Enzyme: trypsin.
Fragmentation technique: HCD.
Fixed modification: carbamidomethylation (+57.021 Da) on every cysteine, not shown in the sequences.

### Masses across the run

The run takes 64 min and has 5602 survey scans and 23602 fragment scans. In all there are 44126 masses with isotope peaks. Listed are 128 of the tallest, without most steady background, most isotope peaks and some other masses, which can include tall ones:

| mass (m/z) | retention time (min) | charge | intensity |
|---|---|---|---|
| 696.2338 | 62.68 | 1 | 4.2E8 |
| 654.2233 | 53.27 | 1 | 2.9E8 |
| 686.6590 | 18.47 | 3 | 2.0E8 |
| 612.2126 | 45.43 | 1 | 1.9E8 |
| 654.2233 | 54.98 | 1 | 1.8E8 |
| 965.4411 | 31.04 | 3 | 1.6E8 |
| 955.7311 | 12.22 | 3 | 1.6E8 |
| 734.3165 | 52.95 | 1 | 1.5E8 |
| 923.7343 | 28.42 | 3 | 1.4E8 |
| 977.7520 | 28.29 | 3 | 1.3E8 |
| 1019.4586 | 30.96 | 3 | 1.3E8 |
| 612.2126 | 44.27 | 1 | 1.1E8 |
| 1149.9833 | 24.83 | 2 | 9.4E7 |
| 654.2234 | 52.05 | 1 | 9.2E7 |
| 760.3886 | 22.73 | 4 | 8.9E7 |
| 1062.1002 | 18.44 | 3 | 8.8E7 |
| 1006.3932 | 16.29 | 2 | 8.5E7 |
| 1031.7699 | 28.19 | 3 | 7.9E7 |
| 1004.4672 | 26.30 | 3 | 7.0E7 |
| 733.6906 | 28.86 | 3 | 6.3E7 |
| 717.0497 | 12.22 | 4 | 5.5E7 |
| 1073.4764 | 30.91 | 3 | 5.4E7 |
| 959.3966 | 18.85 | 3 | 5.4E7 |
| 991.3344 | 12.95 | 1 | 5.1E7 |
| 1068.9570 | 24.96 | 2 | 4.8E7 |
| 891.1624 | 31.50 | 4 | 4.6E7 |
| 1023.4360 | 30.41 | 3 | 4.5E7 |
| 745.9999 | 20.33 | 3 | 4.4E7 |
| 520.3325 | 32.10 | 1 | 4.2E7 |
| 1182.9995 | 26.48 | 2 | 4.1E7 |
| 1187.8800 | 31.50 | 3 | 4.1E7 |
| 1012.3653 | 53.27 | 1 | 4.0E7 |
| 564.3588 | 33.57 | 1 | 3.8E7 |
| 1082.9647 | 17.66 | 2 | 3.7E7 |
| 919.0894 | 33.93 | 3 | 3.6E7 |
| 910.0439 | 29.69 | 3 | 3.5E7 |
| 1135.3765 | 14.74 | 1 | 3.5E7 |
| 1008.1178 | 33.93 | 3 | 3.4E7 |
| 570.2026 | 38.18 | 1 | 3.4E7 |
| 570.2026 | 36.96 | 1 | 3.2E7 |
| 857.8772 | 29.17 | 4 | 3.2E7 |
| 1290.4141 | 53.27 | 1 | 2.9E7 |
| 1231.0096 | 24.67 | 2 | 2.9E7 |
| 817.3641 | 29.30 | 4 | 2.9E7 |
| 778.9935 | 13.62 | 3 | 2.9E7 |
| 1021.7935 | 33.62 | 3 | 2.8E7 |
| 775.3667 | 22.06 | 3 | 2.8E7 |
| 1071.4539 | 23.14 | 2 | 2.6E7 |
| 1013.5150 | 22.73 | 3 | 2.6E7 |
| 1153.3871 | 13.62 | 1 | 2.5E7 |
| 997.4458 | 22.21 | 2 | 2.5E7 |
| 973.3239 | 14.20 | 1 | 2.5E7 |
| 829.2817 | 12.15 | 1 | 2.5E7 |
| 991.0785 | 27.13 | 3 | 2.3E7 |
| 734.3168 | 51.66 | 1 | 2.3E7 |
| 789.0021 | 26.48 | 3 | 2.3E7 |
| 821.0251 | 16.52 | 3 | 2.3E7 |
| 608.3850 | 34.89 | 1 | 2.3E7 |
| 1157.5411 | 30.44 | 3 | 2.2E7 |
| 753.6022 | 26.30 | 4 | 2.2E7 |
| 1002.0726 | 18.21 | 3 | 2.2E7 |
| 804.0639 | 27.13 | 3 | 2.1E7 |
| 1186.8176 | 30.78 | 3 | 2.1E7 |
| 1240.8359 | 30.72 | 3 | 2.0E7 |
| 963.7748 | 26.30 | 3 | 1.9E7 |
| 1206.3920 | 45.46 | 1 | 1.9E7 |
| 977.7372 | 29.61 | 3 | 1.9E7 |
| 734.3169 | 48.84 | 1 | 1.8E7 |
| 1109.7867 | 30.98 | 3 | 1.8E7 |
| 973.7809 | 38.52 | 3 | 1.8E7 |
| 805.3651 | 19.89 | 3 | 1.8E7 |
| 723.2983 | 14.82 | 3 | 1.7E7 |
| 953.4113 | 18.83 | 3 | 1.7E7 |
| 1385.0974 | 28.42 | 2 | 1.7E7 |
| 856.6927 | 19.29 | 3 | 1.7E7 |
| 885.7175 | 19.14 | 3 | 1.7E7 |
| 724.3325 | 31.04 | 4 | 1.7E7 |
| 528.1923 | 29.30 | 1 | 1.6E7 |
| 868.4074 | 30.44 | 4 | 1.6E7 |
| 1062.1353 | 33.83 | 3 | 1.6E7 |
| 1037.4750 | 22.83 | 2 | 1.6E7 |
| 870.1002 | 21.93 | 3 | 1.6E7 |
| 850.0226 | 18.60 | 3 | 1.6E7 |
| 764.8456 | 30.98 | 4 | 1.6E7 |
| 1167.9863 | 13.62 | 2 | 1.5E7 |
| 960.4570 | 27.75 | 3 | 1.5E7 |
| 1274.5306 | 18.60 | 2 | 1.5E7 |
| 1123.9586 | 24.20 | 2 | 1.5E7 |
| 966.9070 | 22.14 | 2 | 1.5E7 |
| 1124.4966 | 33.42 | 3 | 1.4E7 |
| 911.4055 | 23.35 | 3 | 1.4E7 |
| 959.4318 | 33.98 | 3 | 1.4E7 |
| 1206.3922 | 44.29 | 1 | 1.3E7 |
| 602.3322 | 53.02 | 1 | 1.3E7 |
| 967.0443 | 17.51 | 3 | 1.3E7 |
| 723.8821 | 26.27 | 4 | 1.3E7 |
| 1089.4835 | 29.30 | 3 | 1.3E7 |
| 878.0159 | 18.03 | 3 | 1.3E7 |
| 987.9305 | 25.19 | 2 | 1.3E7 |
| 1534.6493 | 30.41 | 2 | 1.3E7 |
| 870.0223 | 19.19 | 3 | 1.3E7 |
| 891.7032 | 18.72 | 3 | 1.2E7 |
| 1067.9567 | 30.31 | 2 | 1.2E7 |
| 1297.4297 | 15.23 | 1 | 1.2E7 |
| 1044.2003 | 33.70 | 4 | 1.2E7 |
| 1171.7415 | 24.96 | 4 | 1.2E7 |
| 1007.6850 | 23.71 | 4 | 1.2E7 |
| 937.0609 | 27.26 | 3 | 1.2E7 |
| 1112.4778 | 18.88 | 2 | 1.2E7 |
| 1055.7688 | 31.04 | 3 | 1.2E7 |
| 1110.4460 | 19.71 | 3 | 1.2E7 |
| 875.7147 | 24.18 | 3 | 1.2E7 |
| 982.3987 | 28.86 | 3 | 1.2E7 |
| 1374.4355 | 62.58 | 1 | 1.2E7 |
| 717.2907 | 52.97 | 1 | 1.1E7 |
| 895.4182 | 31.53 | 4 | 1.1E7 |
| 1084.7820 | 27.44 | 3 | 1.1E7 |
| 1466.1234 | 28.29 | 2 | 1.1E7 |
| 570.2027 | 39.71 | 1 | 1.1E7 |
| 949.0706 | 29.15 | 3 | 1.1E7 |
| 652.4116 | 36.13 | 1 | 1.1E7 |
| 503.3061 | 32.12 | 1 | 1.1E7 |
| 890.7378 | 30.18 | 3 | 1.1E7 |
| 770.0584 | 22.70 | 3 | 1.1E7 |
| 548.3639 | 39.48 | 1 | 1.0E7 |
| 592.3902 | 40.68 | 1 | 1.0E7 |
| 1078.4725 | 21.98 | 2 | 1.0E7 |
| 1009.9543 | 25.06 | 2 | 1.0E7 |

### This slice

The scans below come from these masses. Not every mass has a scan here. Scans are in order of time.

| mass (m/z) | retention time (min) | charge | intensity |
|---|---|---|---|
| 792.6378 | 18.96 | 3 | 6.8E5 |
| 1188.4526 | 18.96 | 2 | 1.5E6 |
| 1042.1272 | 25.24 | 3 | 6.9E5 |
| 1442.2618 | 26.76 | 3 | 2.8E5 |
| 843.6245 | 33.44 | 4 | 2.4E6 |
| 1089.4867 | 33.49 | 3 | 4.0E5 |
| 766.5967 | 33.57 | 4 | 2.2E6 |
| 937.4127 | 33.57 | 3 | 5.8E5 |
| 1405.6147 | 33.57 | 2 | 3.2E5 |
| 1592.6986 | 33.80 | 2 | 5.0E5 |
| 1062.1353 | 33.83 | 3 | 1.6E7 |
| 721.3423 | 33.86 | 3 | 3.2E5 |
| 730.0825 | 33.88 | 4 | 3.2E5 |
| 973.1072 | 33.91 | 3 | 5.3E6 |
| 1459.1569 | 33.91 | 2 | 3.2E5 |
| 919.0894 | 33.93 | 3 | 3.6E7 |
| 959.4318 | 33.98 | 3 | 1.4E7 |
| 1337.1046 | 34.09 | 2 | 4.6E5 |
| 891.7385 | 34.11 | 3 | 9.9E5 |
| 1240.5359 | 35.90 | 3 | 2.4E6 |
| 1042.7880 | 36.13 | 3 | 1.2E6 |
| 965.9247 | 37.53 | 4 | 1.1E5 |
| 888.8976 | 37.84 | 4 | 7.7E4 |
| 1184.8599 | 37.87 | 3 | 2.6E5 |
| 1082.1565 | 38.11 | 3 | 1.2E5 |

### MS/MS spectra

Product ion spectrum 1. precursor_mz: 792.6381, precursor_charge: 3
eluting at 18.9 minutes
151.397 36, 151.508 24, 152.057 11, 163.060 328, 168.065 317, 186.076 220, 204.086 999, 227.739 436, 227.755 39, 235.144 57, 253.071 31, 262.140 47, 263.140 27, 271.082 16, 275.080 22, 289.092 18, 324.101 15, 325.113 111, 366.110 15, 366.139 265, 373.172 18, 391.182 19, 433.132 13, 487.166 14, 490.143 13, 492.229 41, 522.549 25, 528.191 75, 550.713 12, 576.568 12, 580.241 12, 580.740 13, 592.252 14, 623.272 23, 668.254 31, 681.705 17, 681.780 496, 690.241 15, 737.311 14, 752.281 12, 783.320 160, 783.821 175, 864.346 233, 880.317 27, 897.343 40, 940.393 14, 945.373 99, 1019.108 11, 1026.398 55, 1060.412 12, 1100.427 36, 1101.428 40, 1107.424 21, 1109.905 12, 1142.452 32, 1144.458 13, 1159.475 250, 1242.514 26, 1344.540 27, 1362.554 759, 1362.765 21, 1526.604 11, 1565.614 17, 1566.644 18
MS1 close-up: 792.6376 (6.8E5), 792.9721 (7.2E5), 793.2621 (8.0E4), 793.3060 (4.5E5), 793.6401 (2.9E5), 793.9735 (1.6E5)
Ion assignments: 262.140 y2 | 391.182 y3 | 492.229 y4 | 623.272 y5 | 737.311 y6 | 897.343 y7 | 1060.412 y8 | 263.140 b2 | 668.254 b5 | 373.172 y3-H2O | 752.281 b6-NH3 | 235.144 a2 | 168.065 HexNAc-2H2O oxonium | 186.076 HexNAc-H2O oxonium | 204.086 HexNAc oxonium | 366.139 HexHexNAc oxonium | 522.549 Y2³⁺ | 528.191 Hex2HexNAc oxonium | 576.568 Y3³⁺ | 580.241 Y0²⁺ | 681.780 Y1²⁺ | 783.320 Y2²⁺ | 864.346 Y3²⁺ | 945.373 Y4²⁺ | 1026.398 Y5²⁺ | 1159.475 Y0 | 1362.554 Y1 | 1565.614 Y2 | 275.080 internal CN | 324.101 internal YC | 580.740 Y0²⁺+i | 783.821 Y2²⁺+i
Assignment: VYCN[+1216.4229]MTEDK - 0.90

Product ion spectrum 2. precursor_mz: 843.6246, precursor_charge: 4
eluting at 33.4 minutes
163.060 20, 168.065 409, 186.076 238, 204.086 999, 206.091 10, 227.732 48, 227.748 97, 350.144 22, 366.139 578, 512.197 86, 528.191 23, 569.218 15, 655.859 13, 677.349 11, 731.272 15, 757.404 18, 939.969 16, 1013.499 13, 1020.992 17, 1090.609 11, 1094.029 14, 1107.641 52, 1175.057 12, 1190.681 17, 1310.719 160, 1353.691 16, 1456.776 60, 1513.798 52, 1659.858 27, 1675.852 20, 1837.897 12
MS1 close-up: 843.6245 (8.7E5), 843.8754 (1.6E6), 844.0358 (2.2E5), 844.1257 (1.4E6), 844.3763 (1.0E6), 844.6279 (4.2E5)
Ion assignments: no assignments
Assignment: not identified

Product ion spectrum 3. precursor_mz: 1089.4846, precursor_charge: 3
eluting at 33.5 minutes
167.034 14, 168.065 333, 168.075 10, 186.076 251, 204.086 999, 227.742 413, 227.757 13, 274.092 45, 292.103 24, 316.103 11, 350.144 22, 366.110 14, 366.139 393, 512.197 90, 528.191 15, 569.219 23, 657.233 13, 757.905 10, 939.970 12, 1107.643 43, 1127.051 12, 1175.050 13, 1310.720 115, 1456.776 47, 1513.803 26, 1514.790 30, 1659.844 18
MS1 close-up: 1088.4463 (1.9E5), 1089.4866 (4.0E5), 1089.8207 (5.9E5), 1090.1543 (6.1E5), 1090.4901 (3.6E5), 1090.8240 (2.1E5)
Ion assignments: no assignments
Assignment: none found

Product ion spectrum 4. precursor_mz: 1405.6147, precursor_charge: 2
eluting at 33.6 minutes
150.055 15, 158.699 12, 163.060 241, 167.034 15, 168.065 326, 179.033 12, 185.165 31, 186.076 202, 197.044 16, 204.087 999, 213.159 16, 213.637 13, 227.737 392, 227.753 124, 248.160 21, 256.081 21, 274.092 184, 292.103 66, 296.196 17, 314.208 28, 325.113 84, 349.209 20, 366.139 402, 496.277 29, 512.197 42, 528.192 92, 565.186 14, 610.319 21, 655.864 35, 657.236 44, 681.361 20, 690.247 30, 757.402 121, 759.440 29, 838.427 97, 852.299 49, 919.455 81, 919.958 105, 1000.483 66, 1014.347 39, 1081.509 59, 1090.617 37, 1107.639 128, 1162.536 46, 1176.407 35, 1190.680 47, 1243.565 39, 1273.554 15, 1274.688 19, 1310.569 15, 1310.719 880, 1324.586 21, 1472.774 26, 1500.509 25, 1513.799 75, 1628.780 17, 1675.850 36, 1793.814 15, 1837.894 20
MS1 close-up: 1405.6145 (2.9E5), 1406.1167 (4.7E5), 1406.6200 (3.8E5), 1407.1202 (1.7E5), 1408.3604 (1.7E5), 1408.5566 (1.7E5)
Ion assignments: 248.160 y2 | 349.209 y3 | 496.277 y4 | 610.319 y5 | 681.361 y6 | 213.159 b2 | 314.208 b3 | 759.440 b7 | 296.196 b3-H2O | 185.165 a2 | 168.065 HexNAc-2H2O oxonium | 186.076 HexNAc-H2O oxonium | 204.087 HexNAc oxonium | 366.139 HexHexNAc oxonium | 528.192 Hex2HexNAc oxonium | 655.864 Y1²⁺ | 757.402 Y2²⁺ | 838.427 Y3²⁺ | 919.455 Y4²⁺ | 1000.483 Y5²⁺ | 1107.639 Y0 | 1310.719 Y1 | 1513.799 Y2 | 1675.850 Y3 | 1837.894 Y4 | 919.958 Y4²⁺+i
Assignment: VLTLANFTTK carrying about 1703 Da of N-glycan of unsettled composition - 0.90

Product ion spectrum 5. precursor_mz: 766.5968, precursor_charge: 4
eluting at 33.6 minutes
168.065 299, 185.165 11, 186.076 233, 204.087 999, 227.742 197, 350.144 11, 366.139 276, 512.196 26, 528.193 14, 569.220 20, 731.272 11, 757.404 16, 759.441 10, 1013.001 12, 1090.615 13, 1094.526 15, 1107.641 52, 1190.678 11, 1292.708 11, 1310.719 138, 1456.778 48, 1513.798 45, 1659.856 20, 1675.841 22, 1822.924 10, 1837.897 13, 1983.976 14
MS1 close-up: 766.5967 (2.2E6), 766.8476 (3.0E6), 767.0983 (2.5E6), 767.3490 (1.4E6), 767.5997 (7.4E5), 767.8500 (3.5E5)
Ion assignments: no assignments
Assignment: none found

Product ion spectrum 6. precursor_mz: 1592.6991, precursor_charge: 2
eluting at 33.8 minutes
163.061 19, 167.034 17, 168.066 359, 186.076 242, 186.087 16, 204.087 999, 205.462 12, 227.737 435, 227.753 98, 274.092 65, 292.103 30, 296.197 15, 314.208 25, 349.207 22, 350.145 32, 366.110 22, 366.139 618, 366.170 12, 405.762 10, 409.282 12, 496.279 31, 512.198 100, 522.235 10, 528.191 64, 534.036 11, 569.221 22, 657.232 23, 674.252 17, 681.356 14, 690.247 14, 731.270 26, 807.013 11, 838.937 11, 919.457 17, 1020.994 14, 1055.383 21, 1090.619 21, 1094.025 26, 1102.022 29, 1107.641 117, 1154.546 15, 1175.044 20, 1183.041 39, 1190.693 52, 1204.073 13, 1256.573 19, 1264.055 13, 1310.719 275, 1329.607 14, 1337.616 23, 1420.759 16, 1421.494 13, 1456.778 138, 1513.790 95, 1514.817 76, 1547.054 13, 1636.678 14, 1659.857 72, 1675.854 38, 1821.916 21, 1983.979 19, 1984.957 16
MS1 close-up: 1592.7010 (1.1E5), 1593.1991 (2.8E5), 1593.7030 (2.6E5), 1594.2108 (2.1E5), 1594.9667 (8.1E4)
Ion assignments: 349.207 y3 | 496.279 y4 | 681.356 y6 | 314.208 b3 | 296.197 b3-H2O | 409.282 b4-H2O | 168.066 HexNAc-2H2O oxonium | 186.076 HexNAc-H2O oxonium | 204.087 HexNAc oxonium | 366.139 HexHexNAc oxonium | 512.198 HexHexNAcFuc oxonium | 528.191 Hex2HexNAc oxonium | 919.457 Y4²⁺ | 1107.641 Y0 | 1310.719 Y1 | 1456.778 Y1+Fuc | 1513.790 Y2 | 1659.857 Y2+Fuc | 1675.854 Y3 | 186.087 internal AN
Assignment: VLTLANFTTK with an N-glycan of about 2077 Da, composition not settled - 0.90

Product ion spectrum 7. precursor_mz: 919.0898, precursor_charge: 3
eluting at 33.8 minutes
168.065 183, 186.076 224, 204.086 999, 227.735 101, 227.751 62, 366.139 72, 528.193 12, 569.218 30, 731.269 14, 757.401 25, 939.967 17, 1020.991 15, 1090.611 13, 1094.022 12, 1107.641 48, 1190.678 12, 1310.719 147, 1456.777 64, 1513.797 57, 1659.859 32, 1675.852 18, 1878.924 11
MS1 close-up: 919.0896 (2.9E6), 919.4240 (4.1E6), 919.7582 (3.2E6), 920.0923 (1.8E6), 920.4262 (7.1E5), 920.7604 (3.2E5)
Ion assignments: no assignments
Assignment: unidentified

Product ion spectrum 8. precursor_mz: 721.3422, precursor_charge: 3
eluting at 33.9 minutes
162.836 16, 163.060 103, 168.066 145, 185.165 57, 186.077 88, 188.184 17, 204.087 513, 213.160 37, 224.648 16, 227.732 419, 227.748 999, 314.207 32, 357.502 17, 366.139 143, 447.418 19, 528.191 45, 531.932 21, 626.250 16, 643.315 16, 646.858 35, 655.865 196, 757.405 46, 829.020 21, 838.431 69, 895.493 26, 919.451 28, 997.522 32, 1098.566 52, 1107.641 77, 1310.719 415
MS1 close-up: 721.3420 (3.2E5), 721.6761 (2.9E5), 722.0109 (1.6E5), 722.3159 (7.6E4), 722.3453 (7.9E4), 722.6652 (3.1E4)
Ion assignments: 895.493 y8 | 213.160 b2 | 314.207 b3 | 185.165 a2 | 168.066 HexNAc-2H2O oxonium | 186.077 HexNAc-H2O oxonium | 204.087 HexNAc oxonium | 366.139 HexHexNAc oxonium | 528.191 Hex2HexNAc oxonium | 655.865 Y1²⁺ | 757.405 Y2²⁺ | 838.431 Y3²⁺ | 919.451 Y4²⁺ | 1107.641 Y0 | 1310.719 Y1
Assignment: VLTLAN[+1054.3700]FTTK - 0.90

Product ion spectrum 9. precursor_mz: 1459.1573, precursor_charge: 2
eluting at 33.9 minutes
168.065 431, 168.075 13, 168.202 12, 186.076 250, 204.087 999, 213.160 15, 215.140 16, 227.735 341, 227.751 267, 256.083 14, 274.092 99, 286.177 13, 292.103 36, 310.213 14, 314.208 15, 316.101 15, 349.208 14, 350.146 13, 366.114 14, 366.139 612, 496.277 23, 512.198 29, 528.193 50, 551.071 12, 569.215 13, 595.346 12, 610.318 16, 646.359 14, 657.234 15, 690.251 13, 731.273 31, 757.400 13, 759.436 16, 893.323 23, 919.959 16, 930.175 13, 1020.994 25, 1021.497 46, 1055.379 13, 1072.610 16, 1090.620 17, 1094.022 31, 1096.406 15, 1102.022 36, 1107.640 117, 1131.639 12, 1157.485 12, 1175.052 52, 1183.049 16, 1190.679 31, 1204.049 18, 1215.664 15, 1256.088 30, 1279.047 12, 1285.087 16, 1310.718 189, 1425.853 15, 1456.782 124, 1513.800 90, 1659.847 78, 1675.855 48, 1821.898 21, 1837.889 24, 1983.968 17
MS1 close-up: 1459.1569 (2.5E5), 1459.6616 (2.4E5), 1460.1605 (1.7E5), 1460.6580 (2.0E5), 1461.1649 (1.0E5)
Ion assignments: 349.208 y3 | 496.277 y4 | 610.318 y5 | 213.160 b2 | 314.208 b3 | 759.436 b7 | 595.346 b6-NH3 | 168.065 HexNAc-2H2O oxonium | 186.076 HexNAc-H2O oxonium | 204.087 HexNAc oxonium | 366.139 HexHexNAc oxonium | 512.198 HexHexNAcFuc oxonium | 528.193 Hex2HexNAc oxonium | 757.400 Y2²⁺ | 1107.640 Y0 | 1310.718 Y1 | 1456.782 Y1+Fuc | 1513.800 Y2 | 1659.847 Y2+Fuc | 1675.855 Y3 | 1837.889 Y4 | 215.140 internal LT | 286.177 internal TLA
Assignment: VLTLANFTTK, glycosylated (about 1810 Da of glycan, composition uncertain) - 0.90

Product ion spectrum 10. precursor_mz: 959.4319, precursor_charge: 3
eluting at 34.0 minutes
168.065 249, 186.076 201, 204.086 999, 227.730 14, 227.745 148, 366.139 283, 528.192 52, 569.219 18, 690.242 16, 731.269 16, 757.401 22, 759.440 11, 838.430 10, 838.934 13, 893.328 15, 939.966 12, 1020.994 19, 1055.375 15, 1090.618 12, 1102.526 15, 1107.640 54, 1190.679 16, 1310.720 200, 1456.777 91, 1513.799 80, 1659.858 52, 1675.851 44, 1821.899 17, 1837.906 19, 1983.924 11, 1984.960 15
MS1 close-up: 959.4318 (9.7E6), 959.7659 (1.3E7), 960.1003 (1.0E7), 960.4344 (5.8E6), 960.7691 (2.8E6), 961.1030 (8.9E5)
Ion assignments: no assignments
Assignment: unknown

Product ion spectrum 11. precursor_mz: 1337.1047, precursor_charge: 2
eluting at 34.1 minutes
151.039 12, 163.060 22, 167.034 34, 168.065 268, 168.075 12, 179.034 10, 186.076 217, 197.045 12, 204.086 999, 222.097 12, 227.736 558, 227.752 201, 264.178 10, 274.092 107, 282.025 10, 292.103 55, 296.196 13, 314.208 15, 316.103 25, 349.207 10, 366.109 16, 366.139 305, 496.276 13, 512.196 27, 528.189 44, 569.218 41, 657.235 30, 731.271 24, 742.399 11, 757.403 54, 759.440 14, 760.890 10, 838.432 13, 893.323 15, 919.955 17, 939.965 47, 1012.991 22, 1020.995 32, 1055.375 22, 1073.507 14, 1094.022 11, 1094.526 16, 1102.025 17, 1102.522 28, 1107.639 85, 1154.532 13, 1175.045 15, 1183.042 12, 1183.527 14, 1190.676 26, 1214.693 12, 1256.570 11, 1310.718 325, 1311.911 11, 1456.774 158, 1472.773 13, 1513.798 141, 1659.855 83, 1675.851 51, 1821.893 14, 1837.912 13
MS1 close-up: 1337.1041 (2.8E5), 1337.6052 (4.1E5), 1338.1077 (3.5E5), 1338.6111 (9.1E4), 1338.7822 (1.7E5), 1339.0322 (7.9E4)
Ion assignments: 349.207 y3 | 496.276 y4 | 314.208 b3 | 759.440 b7 | 296.196 b3-H2O | 742.399 b7-NH3 | 168.065 HexNAc-2H2O oxonium | 186.076 HexNAc-H2O oxonium | 204.086 HexNAc oxonium | 366.139 HexHexNAc oxonium | 512.196 HexHexNAcFuc oxonium | 528.189 Hex2HexNAc oxonium | 757.403 Y2²⁺ | 838.432 Y3²⁺ | 1107.639 Y0 | 1310.718 Y1 | 1456.774 Y1+Fuc | 1513.798 Y2 | 1659.855 Y2+Fuc | 1675.851 Y3 | 1837.912 Y4
Assignment: VLTLANFTTK with an N-glycan of about 1566 Da, composition not settled - 0.90

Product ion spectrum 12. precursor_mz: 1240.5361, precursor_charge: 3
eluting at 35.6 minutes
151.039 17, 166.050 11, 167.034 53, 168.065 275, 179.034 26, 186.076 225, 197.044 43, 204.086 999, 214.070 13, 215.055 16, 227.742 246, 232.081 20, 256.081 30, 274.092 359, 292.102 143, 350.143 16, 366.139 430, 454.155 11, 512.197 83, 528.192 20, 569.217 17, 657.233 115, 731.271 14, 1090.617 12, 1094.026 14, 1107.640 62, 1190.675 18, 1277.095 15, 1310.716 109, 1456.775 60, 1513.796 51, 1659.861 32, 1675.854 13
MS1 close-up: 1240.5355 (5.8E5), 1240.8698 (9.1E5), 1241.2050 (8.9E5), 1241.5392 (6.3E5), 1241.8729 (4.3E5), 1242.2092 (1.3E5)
Ion assignments: no assignments
Assignment: no peptide assigned

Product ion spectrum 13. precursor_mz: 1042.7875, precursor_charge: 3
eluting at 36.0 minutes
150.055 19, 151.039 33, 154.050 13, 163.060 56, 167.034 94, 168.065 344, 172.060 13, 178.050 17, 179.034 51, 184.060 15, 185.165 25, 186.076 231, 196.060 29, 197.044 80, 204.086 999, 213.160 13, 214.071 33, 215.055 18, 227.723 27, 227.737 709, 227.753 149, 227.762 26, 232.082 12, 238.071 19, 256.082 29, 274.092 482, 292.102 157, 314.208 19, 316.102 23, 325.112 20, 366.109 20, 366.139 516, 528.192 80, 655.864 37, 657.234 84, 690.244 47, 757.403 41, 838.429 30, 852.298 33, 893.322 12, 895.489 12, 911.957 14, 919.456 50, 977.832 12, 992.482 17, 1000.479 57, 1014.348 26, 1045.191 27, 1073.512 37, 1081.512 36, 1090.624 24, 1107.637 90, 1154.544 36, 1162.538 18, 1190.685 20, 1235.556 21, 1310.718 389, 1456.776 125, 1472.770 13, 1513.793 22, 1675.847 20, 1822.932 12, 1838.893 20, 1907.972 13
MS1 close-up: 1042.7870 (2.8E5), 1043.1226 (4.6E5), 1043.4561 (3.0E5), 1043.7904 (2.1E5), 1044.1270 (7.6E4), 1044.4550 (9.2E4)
Ion assignments: 895.489 y8 | 213.160 b2 | 314.208 b3 | 185.165 a2 | 168.065 HexNAc-2H2O oxonium | 186.076 HexNAc-H2O oxonium | 204.086 HexNAc oxonium | 274.092 NeuAc-H2O oxonium | 292.102 NeuAc oxonium | 366.139 HexHexNAc oxonium | 528.192 Hex2HexNAc oxonium | 655.864 Y1²⁺ | 657.234 HexHexNAcNeuAc oxonium | 757.403 Y2²⁺ | 838.429 Y3²⁺ | 919.456 Y4²⁺ | 1000.479 Y5²⁺ | 1107.637 Y0 | 1310.718 Y1 | 1456.776 Y1+Fuc | 1513.793 Y2 | 1675.847 Y3
Assignment: VLTLAN[+2018.7084]FTTK - 0.90

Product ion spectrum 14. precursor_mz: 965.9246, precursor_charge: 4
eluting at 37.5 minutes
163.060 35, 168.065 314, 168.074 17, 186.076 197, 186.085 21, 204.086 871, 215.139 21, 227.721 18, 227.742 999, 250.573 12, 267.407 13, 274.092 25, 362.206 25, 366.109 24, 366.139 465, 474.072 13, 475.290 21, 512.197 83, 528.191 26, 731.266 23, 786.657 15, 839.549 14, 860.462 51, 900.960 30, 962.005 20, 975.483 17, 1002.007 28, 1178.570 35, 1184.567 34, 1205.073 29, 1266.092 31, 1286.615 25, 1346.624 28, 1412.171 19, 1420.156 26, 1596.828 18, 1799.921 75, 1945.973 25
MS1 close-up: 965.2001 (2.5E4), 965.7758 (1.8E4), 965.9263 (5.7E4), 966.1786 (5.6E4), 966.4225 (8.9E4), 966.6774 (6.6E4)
Ion assignments: 975.483 y9 | 215.139 b2 | 362.206 b3 | 475.290 b4 | 168.065 HexNAc-2H2O oxonium | 186.076 HexNAc-H2O oxonium | 204.086 HexNAc oxonium | 366.139 HexHexNAc oxonium | 512.197 HexHexNAcFuc oxonium | 528.191 Hex2HexNAc oxonium | 1002.007 Y2²⁺ | 1596.828 Y0 | 1799.921 Y1 | 1945.973 Y1+Fuc
Assignment: TLFLFPNQTGFPSK with an N-glycan of about 2264 Da, composition not settled - 0.90

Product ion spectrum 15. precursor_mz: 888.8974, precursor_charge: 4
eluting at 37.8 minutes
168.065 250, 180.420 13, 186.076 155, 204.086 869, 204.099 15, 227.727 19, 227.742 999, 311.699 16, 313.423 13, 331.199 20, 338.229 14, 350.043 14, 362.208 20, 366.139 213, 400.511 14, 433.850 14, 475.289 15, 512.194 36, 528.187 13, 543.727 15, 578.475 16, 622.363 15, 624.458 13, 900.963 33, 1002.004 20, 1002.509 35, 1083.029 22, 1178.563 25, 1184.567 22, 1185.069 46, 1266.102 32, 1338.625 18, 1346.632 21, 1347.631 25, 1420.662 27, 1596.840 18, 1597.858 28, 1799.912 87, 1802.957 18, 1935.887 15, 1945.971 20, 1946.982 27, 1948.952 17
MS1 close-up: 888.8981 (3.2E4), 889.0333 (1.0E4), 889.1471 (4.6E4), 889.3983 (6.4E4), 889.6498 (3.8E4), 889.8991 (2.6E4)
Ion assignments: 331.199 y3 | 362.208 b3 | 475.289 b4 | 622.363 b5 | 168.065 HexNAc-2H2O oxonium | 186.076 HexNAc-H2O oxonium | 204.086 HexNAc oxonium | 366.139 HexHexNAc oxonium | 512.194 HexHexNAcFuc oxonium | 528.187 Hex2HexNAc oxonium | 1002.004 Y2²⁺ | 1083.029 Y3²⁺ | 1596.840 Y0 | 1799.912 Y1 | 1945.971 Y1+Fuc | 1002.509 Y2²⁺+i | 1946.982 Y1+Fuc+i
Assignment: TLFLFPNQTGFPSK carrying about 1956 Da of N-glycan of unsettled composition - 0.90

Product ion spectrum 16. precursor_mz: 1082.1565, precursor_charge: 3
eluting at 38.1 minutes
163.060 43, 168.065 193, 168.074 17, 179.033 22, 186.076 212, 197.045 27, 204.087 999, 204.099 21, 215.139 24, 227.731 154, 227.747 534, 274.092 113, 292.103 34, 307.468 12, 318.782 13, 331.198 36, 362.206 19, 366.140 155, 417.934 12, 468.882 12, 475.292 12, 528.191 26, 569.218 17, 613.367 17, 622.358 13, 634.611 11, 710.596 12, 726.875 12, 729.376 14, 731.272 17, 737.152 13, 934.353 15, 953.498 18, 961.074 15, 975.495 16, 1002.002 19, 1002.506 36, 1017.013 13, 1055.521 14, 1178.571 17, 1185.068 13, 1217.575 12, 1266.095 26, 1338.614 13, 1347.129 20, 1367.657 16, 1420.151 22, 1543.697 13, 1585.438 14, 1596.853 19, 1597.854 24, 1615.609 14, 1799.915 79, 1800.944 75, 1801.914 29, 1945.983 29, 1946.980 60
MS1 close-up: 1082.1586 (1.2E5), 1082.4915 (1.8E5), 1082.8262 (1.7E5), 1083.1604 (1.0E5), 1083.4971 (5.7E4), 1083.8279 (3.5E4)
Ion assignments: 331.198 y3 | 975.495 y9 | 215.139 b2 | 362.206 b3 | 475.292 b4 | 622.358 b5 | 168.065 HexNAc-2H2O oxonium | 186.076 HexNAc-H2O oxonium | 204.087 HexNAc oxonium | 366.140 HexHexNAc oxonium | 528.191 Hex2HexNAc oxonium | 1002.002 Y2²⁺ | 1596.853 Y0 | 1799.915 Y1 | 1945.983 Y1+Fuc | 1002.506 Y2²⁺+i | 1597.854 Y0+i | 1946.980 Y1+Fuc+i
Assignment: TLFLFPNQTGFPSK plus an N-glycan near 1648 Da; its composition is open - 0.90

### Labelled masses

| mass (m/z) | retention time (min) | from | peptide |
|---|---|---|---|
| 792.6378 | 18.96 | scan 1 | VYCN[+1216.4229]MTEDK |
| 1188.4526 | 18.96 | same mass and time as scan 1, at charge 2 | VYCN[+1216.4229]MTEDK |
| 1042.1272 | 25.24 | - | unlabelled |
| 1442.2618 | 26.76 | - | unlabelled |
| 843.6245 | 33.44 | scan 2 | unlabelled |
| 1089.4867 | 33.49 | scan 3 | unlabelled |
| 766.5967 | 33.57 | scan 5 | unlabelled |
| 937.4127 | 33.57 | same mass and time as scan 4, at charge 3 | VLTLANFTTK with an N-glycan of about 1703 Da, composition not settled |
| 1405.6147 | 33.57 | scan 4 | VLTLANFTTK carrying about 1703 Da of N-glycan of unsettled composition |
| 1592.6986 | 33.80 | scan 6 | VLTLANFTTK with an N-glycan of about 2077 Da, composition not settled |
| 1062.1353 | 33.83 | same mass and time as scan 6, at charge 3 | VLTLANFTTK plus an N-glycan near 2077 Da; its composition is open |
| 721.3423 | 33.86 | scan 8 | VLTLAN[+1054.3700]FTTK |
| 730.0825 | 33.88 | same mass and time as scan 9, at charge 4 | VLTLANFTTK with an N-glycan of about 1810 Da, composition not settled |
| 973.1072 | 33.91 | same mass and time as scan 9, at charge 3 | VLTLANFTTK carrying about 1810 Da of N-glycan of unsettled composition |
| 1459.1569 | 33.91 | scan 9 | VLTLANFTTK, glycosylated (about 1810 Da of glycan, composition uncertain) |
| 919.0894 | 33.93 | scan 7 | unlabelled |
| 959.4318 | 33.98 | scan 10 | unlabelled |
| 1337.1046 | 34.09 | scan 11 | VLTLANFTTK, glycosylated (about 1566 Da of glycan, composition uncertain) |
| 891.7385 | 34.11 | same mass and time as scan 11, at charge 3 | VLTLANFTTK with an N-glycan of about 1566 Da, composition not settled |
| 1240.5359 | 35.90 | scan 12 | unlabelled |
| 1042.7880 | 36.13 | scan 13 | VLTLAN[+2018.7084]FTTK |
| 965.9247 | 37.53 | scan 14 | TLFLFPNQTGFPSK carrying about 2264 Da of N-glycan of unsettled composition |
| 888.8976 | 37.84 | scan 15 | TLFLFPNQTGFPSK carrying about 1956 Da of N-glycan of unsettled composition |
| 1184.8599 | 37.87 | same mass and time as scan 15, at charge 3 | TLFLFPNQTGFPSK, glycosylated (about 1956 Da of glycan, composition uncertain) |
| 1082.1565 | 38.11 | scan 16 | TLFLFPNQTGFPSK with an N-glycan of about 1648 Da, composition not settled |